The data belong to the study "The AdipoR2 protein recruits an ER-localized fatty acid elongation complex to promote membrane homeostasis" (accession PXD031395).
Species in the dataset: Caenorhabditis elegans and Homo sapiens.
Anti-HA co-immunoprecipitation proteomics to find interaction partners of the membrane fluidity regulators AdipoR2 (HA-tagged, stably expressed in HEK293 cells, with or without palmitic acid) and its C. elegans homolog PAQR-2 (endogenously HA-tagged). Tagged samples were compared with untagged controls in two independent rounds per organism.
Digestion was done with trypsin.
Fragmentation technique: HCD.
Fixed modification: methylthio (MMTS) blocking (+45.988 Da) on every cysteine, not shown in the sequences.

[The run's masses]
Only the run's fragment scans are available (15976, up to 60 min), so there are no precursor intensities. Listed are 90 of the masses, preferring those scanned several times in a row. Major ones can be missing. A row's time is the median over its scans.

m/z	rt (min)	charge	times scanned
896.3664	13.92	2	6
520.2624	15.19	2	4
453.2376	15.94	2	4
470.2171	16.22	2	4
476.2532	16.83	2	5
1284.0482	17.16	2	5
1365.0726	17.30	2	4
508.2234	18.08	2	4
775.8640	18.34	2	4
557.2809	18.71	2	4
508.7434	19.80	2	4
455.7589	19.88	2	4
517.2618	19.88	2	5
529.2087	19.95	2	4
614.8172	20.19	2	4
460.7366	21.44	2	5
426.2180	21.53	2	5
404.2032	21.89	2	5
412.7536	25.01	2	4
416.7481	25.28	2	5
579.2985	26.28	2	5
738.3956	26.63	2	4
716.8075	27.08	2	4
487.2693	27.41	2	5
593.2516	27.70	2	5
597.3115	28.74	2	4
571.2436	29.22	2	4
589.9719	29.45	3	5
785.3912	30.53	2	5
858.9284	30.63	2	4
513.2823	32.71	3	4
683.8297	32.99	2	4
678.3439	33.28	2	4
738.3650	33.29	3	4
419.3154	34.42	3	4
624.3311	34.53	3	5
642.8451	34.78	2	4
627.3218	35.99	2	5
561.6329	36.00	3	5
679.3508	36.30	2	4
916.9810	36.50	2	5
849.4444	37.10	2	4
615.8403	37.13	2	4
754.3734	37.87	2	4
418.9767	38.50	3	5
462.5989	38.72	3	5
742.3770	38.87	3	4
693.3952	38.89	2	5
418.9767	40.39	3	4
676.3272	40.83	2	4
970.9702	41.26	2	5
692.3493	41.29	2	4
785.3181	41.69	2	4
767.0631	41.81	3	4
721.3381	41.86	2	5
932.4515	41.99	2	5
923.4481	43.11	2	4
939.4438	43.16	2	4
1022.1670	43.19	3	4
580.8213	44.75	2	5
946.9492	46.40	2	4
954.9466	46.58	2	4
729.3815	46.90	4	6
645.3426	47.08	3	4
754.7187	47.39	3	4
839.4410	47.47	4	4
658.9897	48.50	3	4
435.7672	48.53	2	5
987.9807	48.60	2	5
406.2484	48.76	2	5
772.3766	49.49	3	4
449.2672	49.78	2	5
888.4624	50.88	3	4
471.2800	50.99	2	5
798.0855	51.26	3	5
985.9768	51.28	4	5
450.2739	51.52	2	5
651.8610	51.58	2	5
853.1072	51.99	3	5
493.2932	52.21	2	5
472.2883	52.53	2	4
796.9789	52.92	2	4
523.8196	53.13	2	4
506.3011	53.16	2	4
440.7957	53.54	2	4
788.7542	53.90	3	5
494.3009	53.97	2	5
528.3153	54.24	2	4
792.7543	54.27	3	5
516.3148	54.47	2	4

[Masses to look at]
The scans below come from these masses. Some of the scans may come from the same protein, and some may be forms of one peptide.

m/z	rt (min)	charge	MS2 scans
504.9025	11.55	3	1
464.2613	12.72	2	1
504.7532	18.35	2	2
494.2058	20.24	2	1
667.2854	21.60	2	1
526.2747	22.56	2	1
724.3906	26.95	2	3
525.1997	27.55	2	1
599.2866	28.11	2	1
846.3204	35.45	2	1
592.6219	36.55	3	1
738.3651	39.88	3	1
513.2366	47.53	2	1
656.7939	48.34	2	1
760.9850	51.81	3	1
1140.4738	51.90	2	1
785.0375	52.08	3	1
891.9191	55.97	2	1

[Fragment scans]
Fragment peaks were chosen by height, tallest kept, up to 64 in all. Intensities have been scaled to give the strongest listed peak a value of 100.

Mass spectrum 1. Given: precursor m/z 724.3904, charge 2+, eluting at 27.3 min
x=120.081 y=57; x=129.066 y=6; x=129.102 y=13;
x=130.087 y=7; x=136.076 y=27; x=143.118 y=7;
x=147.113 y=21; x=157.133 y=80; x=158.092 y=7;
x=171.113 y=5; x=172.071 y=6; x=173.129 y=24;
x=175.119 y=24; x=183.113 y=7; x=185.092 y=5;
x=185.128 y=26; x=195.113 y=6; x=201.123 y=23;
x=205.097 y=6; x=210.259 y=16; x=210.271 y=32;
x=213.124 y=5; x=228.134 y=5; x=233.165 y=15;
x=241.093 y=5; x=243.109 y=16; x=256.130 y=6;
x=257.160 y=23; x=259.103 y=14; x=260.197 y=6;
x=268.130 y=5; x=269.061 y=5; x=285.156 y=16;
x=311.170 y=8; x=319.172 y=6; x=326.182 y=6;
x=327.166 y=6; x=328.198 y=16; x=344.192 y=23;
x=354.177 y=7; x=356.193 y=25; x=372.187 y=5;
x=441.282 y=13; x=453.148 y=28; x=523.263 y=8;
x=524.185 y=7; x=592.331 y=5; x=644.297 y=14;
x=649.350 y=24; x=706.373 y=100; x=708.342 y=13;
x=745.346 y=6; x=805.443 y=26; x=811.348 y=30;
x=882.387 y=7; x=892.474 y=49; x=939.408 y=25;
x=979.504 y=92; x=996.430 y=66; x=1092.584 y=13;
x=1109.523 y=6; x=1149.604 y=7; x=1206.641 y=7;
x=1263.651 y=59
Fragment assignments: y8 (706.373); y11 (979.504); a2 (157.133); y15 (1263.651); y10 (892.474); y9 (805.443); b2 (185.128); b5 (356.193); internal LS-CO (173.129); y7 (649.350); internal LS (201.123); y1 (147.113); internal IGGG (285.156); a5 (328.198); internal GGGS (259.103); y12 (1092.584); y1-H2O (129.102); internal LS-H2O (183.113); internal IG-CO (143.118); y14 (1206.641); y1-NH3 (130.087); y13 (1149.604); y2 (260.197); internal GGG (172.071); internal IGG (228.134); y6 (592.331); internal IG (171.113)
Assignment: AIGGGLSSVGGGSSTIK
Estimated confidence: very strong
From: Keratin, type II cytoskeletal 6A (KRT6A, P02538) (or a close relative), a common contaminant

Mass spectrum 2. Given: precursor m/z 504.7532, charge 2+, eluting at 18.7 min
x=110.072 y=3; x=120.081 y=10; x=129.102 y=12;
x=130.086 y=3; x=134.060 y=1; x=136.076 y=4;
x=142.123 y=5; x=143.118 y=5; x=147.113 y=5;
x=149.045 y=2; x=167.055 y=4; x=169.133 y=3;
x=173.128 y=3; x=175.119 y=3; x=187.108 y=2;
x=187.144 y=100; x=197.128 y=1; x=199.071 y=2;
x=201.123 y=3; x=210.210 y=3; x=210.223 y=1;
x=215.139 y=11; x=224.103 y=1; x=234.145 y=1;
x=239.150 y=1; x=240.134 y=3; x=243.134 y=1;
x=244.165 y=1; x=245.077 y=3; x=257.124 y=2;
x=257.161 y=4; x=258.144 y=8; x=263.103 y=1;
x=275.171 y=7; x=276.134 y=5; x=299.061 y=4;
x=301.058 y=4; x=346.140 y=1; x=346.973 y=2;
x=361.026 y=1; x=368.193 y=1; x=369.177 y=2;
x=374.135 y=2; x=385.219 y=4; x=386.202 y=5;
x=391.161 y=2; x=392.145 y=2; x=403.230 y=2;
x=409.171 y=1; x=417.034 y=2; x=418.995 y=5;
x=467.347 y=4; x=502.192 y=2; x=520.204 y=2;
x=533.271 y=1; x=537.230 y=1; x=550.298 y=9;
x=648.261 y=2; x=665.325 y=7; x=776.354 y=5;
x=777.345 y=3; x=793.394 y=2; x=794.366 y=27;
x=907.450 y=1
Fragment assignments: a2 (187.144); y6 (794.366); y1-H2O (129.102); b2 (215.139); imm. F (120.081); y4 (550.298); y2-NH3 (258.144); y5 (665.325); y2 (275.171); y6-H2O (776.354); y1 (147.113); y3-NH3 (386.202); internal FQ (276.134); y2-H2O (257.161); y3-H2O (385.219); y1-NH3 (130.086); y6-NH3 (777.345); internal ED (245.077); internal EDF-H2O (374.135); internal DFQ (391.161); y3 (403.230); internal QQ (257.124); internal EDFQ (520.204); internal EDF (392.145); internal DF (263.103); y4-NH3 (533.271); b2-H2O (197.128); y7 (907.450); internal IE (243.134)
Assignment: TIEDFQQK
Estimated confidence: very strong
From: Keratin, type I cuticular Ha6 (KRT36, O76013) (or a close relative), a common contaminant

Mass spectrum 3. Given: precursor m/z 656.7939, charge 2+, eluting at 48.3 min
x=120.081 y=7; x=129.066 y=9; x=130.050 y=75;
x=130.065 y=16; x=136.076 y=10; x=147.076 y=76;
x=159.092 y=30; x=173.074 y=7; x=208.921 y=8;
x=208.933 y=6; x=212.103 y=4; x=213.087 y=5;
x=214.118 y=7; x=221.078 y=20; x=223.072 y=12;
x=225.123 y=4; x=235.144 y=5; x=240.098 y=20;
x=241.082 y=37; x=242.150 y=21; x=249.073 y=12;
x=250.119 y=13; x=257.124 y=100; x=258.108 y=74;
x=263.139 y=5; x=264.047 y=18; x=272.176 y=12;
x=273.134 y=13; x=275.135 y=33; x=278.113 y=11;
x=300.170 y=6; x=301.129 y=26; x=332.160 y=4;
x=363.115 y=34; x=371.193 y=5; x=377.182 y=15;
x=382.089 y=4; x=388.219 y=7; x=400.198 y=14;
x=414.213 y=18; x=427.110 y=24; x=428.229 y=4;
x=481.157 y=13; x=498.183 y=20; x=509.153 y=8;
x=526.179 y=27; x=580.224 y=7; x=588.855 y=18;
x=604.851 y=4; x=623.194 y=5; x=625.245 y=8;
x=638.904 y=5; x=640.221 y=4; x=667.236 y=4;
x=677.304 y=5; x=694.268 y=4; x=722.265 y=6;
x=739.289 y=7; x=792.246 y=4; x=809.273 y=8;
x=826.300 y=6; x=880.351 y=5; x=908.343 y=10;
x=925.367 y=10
Fragment assignments: y2-H2O (257.124); y1 (147.076); y1-NH3 (130.050); y2-NH3 (258.108); b3 (363.115); y2 (275.135); imm. W (159.092); b4 (526.179); internal NW (301.129); internal CNY (427.110); internal IQ (242.150); a4 (498.183); a2 (221.078); internal CN (264.047); internal NWI (414.213); internal NYV (377.182); internal VNW (400.198); internal NW-CO (273.134); internal NY-CO (250.119); b2 (249.073); internal WI-CO (272.176); internal NY (278.113); b7 (925.367); imm. Y (136.076); b7-NH3 (908.343); y1-H2O (129.066); b5 (625.245); b4-NH3 (509.153); internal VN (214.118); y3 (388.219); b6 (739.289); b6-NH3 (722.265); internal WI (300.170); internal YV-CO (235.144); internal YV (263.139); y3-NH3 (371.193); internal WIQ (428.229)
Assignment: VCNYVNWIQQ
Estimated confidence: very strong
From: Trypsin (P00761, Sus scrofa), a common contaminant

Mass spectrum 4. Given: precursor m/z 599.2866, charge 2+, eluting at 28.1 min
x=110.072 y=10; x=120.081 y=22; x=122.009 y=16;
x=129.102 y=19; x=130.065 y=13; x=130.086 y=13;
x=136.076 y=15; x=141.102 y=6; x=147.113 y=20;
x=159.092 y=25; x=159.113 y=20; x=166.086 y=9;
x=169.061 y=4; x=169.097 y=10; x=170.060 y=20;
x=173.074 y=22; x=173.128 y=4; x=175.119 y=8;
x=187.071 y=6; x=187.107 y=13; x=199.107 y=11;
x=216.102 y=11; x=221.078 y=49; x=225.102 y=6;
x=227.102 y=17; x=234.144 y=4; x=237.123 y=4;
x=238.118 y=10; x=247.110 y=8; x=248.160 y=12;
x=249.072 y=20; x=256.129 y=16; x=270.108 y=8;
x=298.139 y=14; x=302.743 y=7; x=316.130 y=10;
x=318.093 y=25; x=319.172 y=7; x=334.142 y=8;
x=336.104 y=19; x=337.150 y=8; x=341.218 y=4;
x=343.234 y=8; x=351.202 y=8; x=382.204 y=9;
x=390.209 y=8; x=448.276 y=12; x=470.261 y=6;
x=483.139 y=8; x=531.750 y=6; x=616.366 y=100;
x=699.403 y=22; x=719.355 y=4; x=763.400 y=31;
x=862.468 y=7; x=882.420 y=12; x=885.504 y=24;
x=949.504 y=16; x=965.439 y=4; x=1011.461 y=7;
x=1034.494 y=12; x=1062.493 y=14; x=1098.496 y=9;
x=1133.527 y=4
Fragment assignments: y6 (616.366); a2 (221.078); y7 (763.400); b3-H2O (318.093); y9-CH4SO (885.504); y7-CH4SO (699.403); b2 (249.072); y1 (147.113); y1-H2O (129.102); b3 (336.104); y9 (949.504); internal PAS (256.129); y1-NH3 (130.086); y2 (248.160); y10-CH4SO (1034.494); y4 (448.276); internal PAS-H2O (238.118); internal M[Oxidation]PA (316.130); y10 (1098.496); y7^2 (382.204); y3-H2O (343.234); internal SVM[Oxidation] (334.142); internal CSVM[Oxidation] (483.139); y8 (862.468); internal PASIT (470.261)
Assignment: VCSVM[Oxidation]PASITK
Estimated confidence: very strong
From: Proactivator polypeptide-like 1 (PSAPL1, Q6NUJ1)

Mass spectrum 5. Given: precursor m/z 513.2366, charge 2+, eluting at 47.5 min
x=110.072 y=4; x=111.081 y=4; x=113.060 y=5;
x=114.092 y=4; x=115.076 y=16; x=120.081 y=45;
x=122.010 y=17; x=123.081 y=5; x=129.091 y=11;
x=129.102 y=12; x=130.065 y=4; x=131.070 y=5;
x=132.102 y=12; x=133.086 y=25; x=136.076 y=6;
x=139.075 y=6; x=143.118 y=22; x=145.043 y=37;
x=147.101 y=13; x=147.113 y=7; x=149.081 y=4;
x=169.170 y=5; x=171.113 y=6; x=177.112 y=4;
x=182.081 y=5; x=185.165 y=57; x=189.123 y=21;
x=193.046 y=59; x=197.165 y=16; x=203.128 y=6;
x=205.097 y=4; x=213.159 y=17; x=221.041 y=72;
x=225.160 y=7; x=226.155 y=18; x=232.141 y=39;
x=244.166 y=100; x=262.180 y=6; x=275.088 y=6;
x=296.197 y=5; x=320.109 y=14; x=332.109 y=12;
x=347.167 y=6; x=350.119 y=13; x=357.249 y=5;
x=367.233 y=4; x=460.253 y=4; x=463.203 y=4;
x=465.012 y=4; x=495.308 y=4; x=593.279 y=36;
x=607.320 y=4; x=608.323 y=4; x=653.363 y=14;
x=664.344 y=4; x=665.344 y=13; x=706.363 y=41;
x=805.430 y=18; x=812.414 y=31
Fragment assignments: y2 (244.166); b2 (221.041); a2 (193.046); y6 (706.363); y5 (593.279); y7 (805.430); y2-H2O (226.155); a1 (122.010); b3 (320.109); internal LSC (350.119); y1-H2O (129.102); internal LSC-H2O (332.109); y1 (147.113); y3 (357.249); internal LSCL (463.203)
Assignment: CAVLSCLPK
Estimated confidence: very strong
From: Beta-defensin 103 (DEFB103A, P81534)

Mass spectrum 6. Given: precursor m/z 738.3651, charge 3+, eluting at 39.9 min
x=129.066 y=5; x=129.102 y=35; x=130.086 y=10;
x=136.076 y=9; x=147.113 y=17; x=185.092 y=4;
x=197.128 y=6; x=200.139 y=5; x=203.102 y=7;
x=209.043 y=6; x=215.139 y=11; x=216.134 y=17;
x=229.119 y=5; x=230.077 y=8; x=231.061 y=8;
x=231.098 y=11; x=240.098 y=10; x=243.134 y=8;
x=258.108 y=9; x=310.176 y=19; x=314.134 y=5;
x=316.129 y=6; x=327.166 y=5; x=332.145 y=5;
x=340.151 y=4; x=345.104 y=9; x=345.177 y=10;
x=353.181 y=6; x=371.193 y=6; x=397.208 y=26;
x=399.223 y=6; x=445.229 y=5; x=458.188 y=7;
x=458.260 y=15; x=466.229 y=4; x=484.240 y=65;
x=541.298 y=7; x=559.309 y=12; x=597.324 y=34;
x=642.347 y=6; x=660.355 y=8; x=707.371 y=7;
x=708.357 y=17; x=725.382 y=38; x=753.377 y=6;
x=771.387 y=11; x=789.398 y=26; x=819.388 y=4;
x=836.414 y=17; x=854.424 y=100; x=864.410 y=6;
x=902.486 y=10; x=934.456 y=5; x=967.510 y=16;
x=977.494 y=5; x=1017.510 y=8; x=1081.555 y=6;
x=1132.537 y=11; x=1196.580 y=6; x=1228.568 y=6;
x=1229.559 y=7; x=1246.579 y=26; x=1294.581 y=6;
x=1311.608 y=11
Fragment assignments: -
Assignment: unassigned

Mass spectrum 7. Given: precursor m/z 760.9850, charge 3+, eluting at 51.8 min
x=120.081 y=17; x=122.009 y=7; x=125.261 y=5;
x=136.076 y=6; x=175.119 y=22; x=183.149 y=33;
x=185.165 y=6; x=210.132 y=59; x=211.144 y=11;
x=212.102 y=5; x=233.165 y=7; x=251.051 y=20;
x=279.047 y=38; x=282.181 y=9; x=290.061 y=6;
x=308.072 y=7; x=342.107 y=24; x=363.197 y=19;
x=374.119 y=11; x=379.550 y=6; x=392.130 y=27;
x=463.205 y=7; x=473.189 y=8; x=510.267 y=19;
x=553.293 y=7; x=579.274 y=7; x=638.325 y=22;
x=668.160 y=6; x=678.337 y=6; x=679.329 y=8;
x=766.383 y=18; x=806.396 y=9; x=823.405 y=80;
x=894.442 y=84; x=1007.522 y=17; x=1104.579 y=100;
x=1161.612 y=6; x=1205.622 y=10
Fragment assignments: y10 (1104.579); y8 (894.442); y7 (823.405); b2 (279.047); internal PL-CO (183.149); b3 (392.130); y5 (638.325); y1 (175.119); a2 (251.051); y3 (363.197); y4 (510.267); y6 (766.383); imm. F (120.081); y9 (1007.522); internal PL (211.144); b3-H2O (374.119); y11 (1205.622); internal PLA (282.181); b4-H2O (473.189); internal LVCT (463.205); internal CTG (308.072); internal CTG-H2O (290.061)
Assignment: ECLVCTGCQTPLAGQQFTSR isolated at M+1
Estimated confidence: very strong
From: Four and a half LIM domains protein 3 (FHL3, Q13643)

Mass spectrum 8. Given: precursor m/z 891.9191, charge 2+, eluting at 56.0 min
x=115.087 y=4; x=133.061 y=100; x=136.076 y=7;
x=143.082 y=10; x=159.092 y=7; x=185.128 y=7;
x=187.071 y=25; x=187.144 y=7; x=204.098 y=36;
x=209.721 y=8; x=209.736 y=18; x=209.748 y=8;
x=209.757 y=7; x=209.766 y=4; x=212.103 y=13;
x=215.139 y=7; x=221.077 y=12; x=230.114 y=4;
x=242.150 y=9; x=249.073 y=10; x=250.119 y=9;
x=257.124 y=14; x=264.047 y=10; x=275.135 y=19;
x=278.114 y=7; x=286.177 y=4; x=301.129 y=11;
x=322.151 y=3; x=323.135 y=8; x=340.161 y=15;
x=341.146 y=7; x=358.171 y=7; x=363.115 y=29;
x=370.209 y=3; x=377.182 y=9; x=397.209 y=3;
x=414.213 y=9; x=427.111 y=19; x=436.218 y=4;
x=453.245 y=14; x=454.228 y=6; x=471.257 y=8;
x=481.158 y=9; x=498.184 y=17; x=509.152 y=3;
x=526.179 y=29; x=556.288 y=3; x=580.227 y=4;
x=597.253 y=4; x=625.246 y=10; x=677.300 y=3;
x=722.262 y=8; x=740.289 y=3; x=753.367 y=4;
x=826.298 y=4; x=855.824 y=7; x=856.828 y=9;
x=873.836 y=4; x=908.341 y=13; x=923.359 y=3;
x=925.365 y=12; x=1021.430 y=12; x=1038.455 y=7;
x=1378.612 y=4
Relative to scan 3, this peptide measures about 470.25 Da heavier. Recurring here: scan 3's b2, b3, b4, b5 and b7.
Fragment assignments: y1 (133.061); y2 (204.098); b3 (363.115); b4 (526.179); y2-NH3 (187.071); internal CNY (427.111); y3 (275.135); a4 (498.184); internal QQT-H2O (340.161); y3-H2O (257.124); internal QT-H2O (212.103); b7-NH3 (908.341); b7 (925.365); b8-NH3 (1021.430); a2 (221.077); internal NW (301.129); b2 (249.073); b5 (625.246); internal AA (143.082); internal CN (264.047); internal NY-CO (250.119); internal IQ (242.150); internal NYV (377.182); internal NWI (414.213); b6-NH3 (722.262); y5-H2O (471.257); internal QQT (358.171); internal TI-CO (187.144); imm. Y (136.076); internal TI (215.139); internal IA (185.128); b8 (1038.455); internal NY (278.114); imm. W (159.092); internal QT (230.114); internal TIA (286.177); internal AA-CO (115.087); a5 (597.253); b4-NH3 (509.152); y4-H2O (370.209); internal WIQQ (556.288)
Assignment: VCNYVNWIQQTIAAN
Estimated confidence: very strong
From: Trypsin (P00761, Sus scrofa), a common contaminant

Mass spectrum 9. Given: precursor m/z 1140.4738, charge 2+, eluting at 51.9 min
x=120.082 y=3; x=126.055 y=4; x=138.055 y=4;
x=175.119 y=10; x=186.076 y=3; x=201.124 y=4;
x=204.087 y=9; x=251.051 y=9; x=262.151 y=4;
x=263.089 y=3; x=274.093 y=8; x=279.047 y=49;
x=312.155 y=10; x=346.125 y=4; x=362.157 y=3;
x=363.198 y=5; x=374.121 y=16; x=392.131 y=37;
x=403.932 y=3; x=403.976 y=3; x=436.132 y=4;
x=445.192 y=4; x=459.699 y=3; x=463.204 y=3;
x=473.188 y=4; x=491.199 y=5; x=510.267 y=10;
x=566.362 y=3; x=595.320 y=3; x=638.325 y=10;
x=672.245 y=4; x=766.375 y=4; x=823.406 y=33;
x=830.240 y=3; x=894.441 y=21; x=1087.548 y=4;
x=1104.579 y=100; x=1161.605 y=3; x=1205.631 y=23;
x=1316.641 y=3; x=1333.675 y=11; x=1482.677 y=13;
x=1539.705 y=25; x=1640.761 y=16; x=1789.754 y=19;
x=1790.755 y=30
Fragment assignments: y10 (1104.579); b2 (279.047); b3 (392.131); y7 (823.406); y16 13C (1790.755); y14 (1539.705); y11 (1205.631); y8 (894.441); y16 (1789.754); y15 (1640.761); b3-H2O (374.121); y13 (1482.677); y12 (1333.675); y4 (510.267); y5 (638.325); y1 (175.119); a2 (251.051); y3 (363.198); b4 (491.199); b4-H2O (473.188); y10-NH3 (1087.548); internal TGCQ (436.132); y2 (262.151); a4 (463.204); internal PLAGQQ (595.320); internal CL (263.089); internal CLV (362.157); imm. F (120.082)
Assignment: ECLVCTGCQTPLAGQQFTSR
Estimated confidence: very strong
From: Four and a half LIM domains protein 3 (FHL3, Q13643)

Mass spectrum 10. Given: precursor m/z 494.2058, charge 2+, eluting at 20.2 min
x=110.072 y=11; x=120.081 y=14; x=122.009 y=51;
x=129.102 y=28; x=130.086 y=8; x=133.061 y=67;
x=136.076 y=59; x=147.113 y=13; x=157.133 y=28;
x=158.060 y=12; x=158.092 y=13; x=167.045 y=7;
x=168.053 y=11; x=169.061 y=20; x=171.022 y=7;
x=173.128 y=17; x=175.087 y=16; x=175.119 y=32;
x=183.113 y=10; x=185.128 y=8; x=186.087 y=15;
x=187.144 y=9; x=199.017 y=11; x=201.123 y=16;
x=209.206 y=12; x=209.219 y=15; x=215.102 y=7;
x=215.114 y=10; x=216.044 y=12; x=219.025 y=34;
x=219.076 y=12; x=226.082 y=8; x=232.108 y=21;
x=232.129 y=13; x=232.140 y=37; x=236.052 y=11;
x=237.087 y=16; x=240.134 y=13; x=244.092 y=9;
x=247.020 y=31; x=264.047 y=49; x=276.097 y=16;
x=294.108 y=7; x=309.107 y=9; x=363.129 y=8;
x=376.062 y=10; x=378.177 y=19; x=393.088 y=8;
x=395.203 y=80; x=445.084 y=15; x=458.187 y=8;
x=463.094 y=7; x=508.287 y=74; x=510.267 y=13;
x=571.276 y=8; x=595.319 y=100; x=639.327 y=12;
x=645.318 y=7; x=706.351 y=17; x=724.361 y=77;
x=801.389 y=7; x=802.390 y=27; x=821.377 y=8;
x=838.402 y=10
Fragment assignments: y5 (595.319); y3 (395.203); y6 (724.361); y4 (508.287); imm. Y (136.076); a1 (122.009); b2 (264.047); y2 (232.140); y1 (175.119); b2-NH3 (247.020); y3-NH3 (378.177); internal SL-CO (173.128); y6-H2O (706.351); internal SL (201.123); y1-NH3 (158.092); a2 (236.052); internal SL-H2O (183.113); y7 (838.402); b3-NH3 (376.062); y2-NH3 (215.114); internal NE (244.092); y7-NH3 (821.377); internal NE-H2O (226.082); b3 (393.088); b4-NH3 (463.094)
Assignment: CNESLYGR
Estimated confidence: very strong
From: Four and a half LIM domains protein 3 (FHL3, Q13643)

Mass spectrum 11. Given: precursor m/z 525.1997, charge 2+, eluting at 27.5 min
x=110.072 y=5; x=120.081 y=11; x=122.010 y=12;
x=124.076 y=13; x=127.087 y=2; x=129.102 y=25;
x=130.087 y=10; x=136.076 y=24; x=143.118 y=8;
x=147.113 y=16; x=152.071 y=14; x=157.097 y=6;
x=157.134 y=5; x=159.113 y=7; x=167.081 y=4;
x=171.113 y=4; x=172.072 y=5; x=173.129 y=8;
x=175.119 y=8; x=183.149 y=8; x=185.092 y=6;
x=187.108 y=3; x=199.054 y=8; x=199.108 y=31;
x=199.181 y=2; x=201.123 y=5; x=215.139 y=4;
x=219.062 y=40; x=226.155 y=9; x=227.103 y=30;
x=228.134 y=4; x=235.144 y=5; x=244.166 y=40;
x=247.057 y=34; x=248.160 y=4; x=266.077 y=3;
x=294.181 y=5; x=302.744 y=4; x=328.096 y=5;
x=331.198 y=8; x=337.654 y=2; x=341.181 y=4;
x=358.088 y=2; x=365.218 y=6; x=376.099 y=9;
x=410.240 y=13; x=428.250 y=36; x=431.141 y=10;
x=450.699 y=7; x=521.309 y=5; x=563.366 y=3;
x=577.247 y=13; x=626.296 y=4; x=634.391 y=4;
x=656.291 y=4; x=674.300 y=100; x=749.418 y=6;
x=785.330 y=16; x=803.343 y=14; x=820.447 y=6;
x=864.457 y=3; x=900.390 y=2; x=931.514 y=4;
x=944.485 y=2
Fragment assignments: y6 (674.300); y2 (244.166); a2 (219.062); y4 (428.250); b2 (247.057); internal PE-CO (199.108); internal PE (227.103); y1-H2O (129.102); y1 (147.113); y7-H2O (785.330); y7 (803.343); y5 (577.247); y4-H2O (410.240); a1 (122.010); y1-NH3 (130.087); internal PCPS (431.141); b3 (376.099); y2-H2O (226.155); y3 (331.198); y8^2 (450.699); internal PS-CO (157.097); internal PS (185.092); y6-H2O (656.291); internal PS-H2O (167.081); y8 (900.390); y6^2 (337.654); b3-H2O (358.088)
Assignment: CPEPCPSPK
Estimated confidence: very strong
From: Small proline-rich protein 2D (SPRR2D, P22532)

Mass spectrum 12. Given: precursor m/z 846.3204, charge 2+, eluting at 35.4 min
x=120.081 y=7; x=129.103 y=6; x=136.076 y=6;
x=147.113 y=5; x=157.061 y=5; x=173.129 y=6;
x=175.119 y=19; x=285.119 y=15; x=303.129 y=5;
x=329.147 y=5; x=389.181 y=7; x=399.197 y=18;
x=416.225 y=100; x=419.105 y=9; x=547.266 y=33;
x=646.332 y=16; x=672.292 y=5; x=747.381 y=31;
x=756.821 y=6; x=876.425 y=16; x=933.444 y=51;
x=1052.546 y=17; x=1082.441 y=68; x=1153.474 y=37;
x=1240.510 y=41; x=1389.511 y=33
Fragment assignments: y4 (416.225); y10 (1082.441); y9 (933.444); y12 (1240.510); y11 (1153.474); y13 (1389.511); y5 (547.266); y7 (747.381); y1 (175.119); y4-NH3 (399.197); y6 (646.332); y8 (876.425); b3-H2O (285.119); b3 (303.129); b2-H2O (157.061)
Assignment: SSQCSACGETVMPGSR
Estimated confidence: very strong
From: Four and a half LIM domains protein 3 (FHL3, Q13643)

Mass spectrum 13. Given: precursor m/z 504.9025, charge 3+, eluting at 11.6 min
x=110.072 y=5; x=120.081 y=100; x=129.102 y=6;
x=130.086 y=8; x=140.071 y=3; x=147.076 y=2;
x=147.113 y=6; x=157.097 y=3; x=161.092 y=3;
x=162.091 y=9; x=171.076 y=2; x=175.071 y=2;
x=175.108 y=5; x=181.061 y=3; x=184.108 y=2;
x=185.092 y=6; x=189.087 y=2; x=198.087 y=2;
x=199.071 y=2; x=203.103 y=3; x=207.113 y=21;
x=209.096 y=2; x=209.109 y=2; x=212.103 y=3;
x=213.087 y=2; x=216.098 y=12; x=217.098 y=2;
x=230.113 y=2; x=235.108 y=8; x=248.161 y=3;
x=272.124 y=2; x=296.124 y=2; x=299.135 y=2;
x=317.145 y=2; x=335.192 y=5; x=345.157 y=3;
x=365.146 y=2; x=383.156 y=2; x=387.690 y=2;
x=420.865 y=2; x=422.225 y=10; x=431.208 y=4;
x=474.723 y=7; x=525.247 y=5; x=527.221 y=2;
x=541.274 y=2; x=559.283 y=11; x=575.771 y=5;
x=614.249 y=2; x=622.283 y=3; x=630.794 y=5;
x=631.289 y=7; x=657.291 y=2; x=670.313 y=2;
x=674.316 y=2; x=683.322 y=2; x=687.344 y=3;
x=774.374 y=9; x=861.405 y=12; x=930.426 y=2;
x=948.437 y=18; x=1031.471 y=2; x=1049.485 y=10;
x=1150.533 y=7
Fragment assignments: imm. F (120.081); a2 (207.113); y9 (948.437); y8 (861.405); internal SQ (216.098); y5 (559.283); y4 (422.225); y10 (1049.485); y7 (774.374); b2 (235.108); y1-NH3 (130.086); y11 (1150.533); y12-NH3^2 (631.289); y9^2 (474.723); y1 (147.113); y1-H2O (129.102); y10^2 (525.247); y11^2 (575.771); y3 (335.192); imm. H (110.072); y12-H2O^2 (630.794); y8^2 (431.208); y4-NH3^2 (203.103); y2 (248.161); b3-H2O (345.157); y6 (687.344); internal QT-H2O (212.103); internal TS-CO (161.092); internal QT (230.113); y13-H2O^2 (674.316); y9-H2O (930.426); y6-NH3 (670.313); internal SQ-H2O (198.087); y7^2 (387.690); b2-H2O (217.098); internal SQT (317.145); internal SS (175.071); y5-H2O (541.274); internal TS-H2O (171.076); internal SQT-H2O (299.135); y10-H2O (1031.471); internal SS-CO (147.076); y13^2 (683.322); internal TS (189.087)
Assignment: FSQTTSSSQHSSTK
Estimated confidence: very strong
From: Keratin, type II cytoskeletal 2 oral (KRT76, Q01546) (or a close relative), a common contaminant

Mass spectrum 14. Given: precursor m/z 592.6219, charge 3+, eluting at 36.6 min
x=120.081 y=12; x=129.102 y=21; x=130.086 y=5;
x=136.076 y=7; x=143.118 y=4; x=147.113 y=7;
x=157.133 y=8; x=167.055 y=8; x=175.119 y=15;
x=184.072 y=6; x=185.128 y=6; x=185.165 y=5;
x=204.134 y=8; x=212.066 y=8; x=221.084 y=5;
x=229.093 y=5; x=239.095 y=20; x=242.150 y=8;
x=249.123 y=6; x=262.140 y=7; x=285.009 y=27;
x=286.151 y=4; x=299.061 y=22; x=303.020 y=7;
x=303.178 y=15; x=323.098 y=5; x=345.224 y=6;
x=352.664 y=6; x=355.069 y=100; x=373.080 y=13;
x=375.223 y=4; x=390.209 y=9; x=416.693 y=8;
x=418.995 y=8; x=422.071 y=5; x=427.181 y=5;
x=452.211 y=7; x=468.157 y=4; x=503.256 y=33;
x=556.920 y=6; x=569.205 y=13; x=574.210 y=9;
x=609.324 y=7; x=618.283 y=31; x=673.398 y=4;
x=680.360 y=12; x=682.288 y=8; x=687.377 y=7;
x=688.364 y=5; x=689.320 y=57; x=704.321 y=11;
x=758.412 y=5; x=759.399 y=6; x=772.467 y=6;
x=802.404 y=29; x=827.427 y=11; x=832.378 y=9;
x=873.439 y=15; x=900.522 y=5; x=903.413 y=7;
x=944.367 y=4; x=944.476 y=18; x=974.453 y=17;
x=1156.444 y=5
Fragment assignments: y6 (689.320); y4 (503.256); y5 (618.283); y7 (802.404); y9 (944.476); b9 (974.453); y8 (873.439); y2 (303.178); y1 (175.119); b2-H2O^2 (120.081); b6 (704.321); b7 (832.378); b5-NH3 (574.210); b7^2 (416.693); b8 (903.413); b8^2 (452.211); b6^2 (352.664); y2-NH3 (286.151)
Assignment: KQCANLQAAIADAEQR
Estimated confidence: very strong
From: Keratin, type II cytoskeletal 6A (KRT6A, P02538) (or a close relative), a common contaminant

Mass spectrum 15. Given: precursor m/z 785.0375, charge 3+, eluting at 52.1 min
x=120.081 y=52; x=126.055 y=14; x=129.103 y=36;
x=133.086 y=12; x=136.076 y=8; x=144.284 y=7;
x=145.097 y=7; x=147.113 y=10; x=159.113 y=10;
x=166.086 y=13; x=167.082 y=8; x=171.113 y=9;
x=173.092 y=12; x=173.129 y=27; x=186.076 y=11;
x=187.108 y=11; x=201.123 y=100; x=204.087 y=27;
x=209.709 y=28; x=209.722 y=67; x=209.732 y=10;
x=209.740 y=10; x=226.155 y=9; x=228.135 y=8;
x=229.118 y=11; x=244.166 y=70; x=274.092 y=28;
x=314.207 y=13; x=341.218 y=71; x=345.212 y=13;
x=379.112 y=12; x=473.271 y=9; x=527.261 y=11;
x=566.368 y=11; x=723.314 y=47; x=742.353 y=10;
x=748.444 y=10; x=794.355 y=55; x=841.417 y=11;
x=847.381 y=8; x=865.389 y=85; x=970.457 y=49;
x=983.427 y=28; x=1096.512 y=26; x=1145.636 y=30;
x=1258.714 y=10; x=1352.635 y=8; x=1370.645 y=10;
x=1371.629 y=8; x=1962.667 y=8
Fragment assignments: a2 (201.123); y8 (865.389); y2 (244.166); y7 (794.355); imm. F (120.081); b8 (970.457); y6 (723.314); y1-H2O (129.103); y3 (345.212); internal AT (173.092); internal TCQ (379.112); b2 (229.118); internal FLHE (527.261); internal SV (187.108); b7 (841.417); y1 (147.113); internal SV-CO (159.113); b12-H2O (1370.645); internal VA (171.113); y4 (473.271); y2-H2O (226.155); b12-NH3 (1371.629); y4-H2O^2 (228.135); y8-H2O (847.381); internal AT-CO (145.097)
Assignment: DLNTFLHEPFSSVAATCQTPK isolated at M+1
Estimated confidence: very strong
From: Ribonuclease 7 (RNASE7, Q9H1E1)

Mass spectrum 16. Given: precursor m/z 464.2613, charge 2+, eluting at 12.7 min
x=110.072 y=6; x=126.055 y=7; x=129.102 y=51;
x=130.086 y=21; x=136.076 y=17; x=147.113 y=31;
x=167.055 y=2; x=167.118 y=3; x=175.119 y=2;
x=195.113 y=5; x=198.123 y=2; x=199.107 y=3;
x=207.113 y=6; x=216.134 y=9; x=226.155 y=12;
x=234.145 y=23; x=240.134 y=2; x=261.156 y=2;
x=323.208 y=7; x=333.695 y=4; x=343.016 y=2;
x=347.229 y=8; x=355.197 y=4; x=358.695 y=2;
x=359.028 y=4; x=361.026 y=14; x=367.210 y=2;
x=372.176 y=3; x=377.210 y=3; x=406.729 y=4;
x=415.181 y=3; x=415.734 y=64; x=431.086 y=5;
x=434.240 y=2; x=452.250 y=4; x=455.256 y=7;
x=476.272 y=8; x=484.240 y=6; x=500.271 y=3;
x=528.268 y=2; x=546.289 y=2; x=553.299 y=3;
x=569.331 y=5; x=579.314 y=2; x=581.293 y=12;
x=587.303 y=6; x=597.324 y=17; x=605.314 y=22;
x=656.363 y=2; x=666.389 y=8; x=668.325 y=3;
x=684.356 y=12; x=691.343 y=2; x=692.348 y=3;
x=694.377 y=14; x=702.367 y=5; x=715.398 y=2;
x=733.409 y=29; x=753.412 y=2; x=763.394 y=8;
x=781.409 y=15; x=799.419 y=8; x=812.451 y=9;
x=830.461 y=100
Fragment assignments: -
Assignment: no reliable match

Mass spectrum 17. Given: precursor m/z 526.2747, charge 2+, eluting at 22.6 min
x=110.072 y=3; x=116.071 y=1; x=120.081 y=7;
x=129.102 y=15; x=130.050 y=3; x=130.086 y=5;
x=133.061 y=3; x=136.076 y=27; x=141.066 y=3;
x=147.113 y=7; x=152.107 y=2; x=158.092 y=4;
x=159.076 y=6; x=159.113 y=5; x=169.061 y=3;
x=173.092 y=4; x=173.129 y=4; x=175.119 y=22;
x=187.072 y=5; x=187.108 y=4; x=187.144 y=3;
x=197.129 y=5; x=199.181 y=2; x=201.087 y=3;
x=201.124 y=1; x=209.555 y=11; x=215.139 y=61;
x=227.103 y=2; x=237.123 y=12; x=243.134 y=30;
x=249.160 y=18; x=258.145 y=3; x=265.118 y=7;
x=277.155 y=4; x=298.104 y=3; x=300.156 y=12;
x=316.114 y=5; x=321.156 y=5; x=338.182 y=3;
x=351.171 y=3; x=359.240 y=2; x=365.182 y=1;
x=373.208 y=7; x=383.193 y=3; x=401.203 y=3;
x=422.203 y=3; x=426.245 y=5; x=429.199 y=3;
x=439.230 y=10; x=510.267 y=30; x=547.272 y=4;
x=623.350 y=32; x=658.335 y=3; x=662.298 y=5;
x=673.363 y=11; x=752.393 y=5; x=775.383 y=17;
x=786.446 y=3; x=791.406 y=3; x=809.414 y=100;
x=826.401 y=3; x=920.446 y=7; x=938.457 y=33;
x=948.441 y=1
Fragment assignments: y7 (809.414); a2 (215.139); y8 (938.457); y5 (623.350); b2 (243.134); y4 (510.267); imm. Y (136.076); y1 (175.119); internal TY-CO (237.123); b3 (300.156); y3 (439.230); internal TY (265.118); y8-H2O (920.446); internal EG-CO (159.076); internal EG (187.072); y6 (752.393); internal EGE (316.114); y2-NH3 (321.156); internal AT (173.092); y1-NH3 (158.092); y3-NH3 (422.203); b4 (429.199); internal EGE-H2O (298.104); internal EG-H2O (169.061); a4 (401.203); y7-H2O (791.406); y2 (338.182)
Assignment: LEGEIATYR
Estimated confidence: very strong
From: Keratin, type I cuticular Ha6 (KRT36, O76013) (or a close relative), a common contaminant

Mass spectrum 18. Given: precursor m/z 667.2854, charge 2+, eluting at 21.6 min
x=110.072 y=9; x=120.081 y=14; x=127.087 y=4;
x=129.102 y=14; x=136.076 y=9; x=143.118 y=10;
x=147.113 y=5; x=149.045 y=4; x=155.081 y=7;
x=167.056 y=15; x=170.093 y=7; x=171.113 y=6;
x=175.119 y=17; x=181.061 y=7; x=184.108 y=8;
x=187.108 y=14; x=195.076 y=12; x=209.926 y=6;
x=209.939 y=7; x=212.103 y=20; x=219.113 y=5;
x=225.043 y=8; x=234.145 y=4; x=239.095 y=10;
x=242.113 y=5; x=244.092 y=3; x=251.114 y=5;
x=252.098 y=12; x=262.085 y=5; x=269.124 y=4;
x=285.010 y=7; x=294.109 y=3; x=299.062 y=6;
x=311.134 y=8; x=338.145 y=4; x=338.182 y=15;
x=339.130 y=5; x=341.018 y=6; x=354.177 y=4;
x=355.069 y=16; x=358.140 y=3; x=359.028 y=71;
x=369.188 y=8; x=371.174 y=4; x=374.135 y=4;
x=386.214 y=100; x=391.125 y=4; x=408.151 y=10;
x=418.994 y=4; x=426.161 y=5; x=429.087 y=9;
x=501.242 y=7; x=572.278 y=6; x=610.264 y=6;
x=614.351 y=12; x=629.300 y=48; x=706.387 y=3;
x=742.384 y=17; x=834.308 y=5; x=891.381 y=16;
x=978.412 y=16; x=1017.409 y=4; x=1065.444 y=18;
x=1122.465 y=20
Fragment assignments: y3 (386.214); y6 (629.300); y11 (1122.465); b2 (212.103); y10 (1065.444); y1 (175.119); y7 (742.384); y9 (978.412); y8 (891.381); b3-NH3 (252.098); b2-NH3 (195.076); internal IG-CO (143.118); a2 (184.108); y3-NH3 (369.188); internal PG (155.081); y4 (501.242); y12^2 (610.264); y5 (572.278); internal IG (171.113); b4-NH3 (339.130); internal PGS (242.113); b3-H2O (251.114); b5-NH3 (426.161); internal PG-CO (127.087); b4-H2O (338.145); b3 (269.124); internal GAD (244.092)
Assignment: NPGSSCIGADPNR
Estimated confidence: very strong
From: Carboxypeptidase A4 (CPA4, Q9UI42)

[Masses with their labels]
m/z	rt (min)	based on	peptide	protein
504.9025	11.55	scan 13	FSQTTSSSQHSSTK	KRT76 (or a close relative), a contaminant
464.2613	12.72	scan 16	no label	-
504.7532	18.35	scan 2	TIEDFQQK	KRT36 (or a close relative), a contaminant
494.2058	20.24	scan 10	CNESLYGR	FHL3
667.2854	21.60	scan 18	NPGSSCIGADPNR	CPA4
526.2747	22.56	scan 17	LEGEIATYR	KRT36 (or a close relative), a contaminant
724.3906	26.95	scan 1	AIGGGLSSVGGGSSTIK	KRT6A (or a close relative), a contaminant
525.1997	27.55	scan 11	CPEPCPSPK	SPRR2D
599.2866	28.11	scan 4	VCSVM[Oxidation]PASITK	PSAPL1
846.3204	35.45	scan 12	SSQCSACGETVMPGSR	FHL3
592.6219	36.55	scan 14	KQCANLQAAIADAEQR	KRT6A (or a close relative), a contaminant
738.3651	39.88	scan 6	no label	-
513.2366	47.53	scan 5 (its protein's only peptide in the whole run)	CAVLSCLPK	DEFB103A (rests on one peptide)
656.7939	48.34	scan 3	VCNYVNWIQQ	Trypsin (P00761) of Sus scrofa, a contaminant
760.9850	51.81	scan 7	ECLVCTGCQTPLAGQQFTSR isolated at M+1	FHL3
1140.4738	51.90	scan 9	ECLVCTGCQTPLAGQQFTSR	FHL3
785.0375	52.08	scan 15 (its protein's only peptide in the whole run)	DLNTFLHEPFSSVAATCQTPK isolated at M+1	RNASE7 (rests on one peptide)
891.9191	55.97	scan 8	VCNYVNWIQQTIAAN	Trypsin (P00761) of Sus scrofa, a contaminant

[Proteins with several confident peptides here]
- Scans 1 and 14: 2 peptides of Keratin, type II cytoskeletal 6A (KRT6A, P02538), a common contaminant. These scans cover residues 400-415 and 534-550 of its 564 residues. Each could also come from a close relative.
- Scans 2 and 17: 2 peptides of Keratin, type I cuticular Ha6 (KRT36, O76013), a common contaminant. These scans cover residues 146-153 and 386-394 of its 467 residues.
- Scans 3 and 8: 2 peptides of Trypsin (P00761, Sus scrofa), a common contaminant. These scans cover residues 217-231 of its 231 residues.
- Scans 7, 9, 10 and 12: 3 peptides of Four and a half LIM domains protein 3 (FHL3, Q13643). These scans cover residues 10-17, 98-113 and 184-203 of its 280 residues.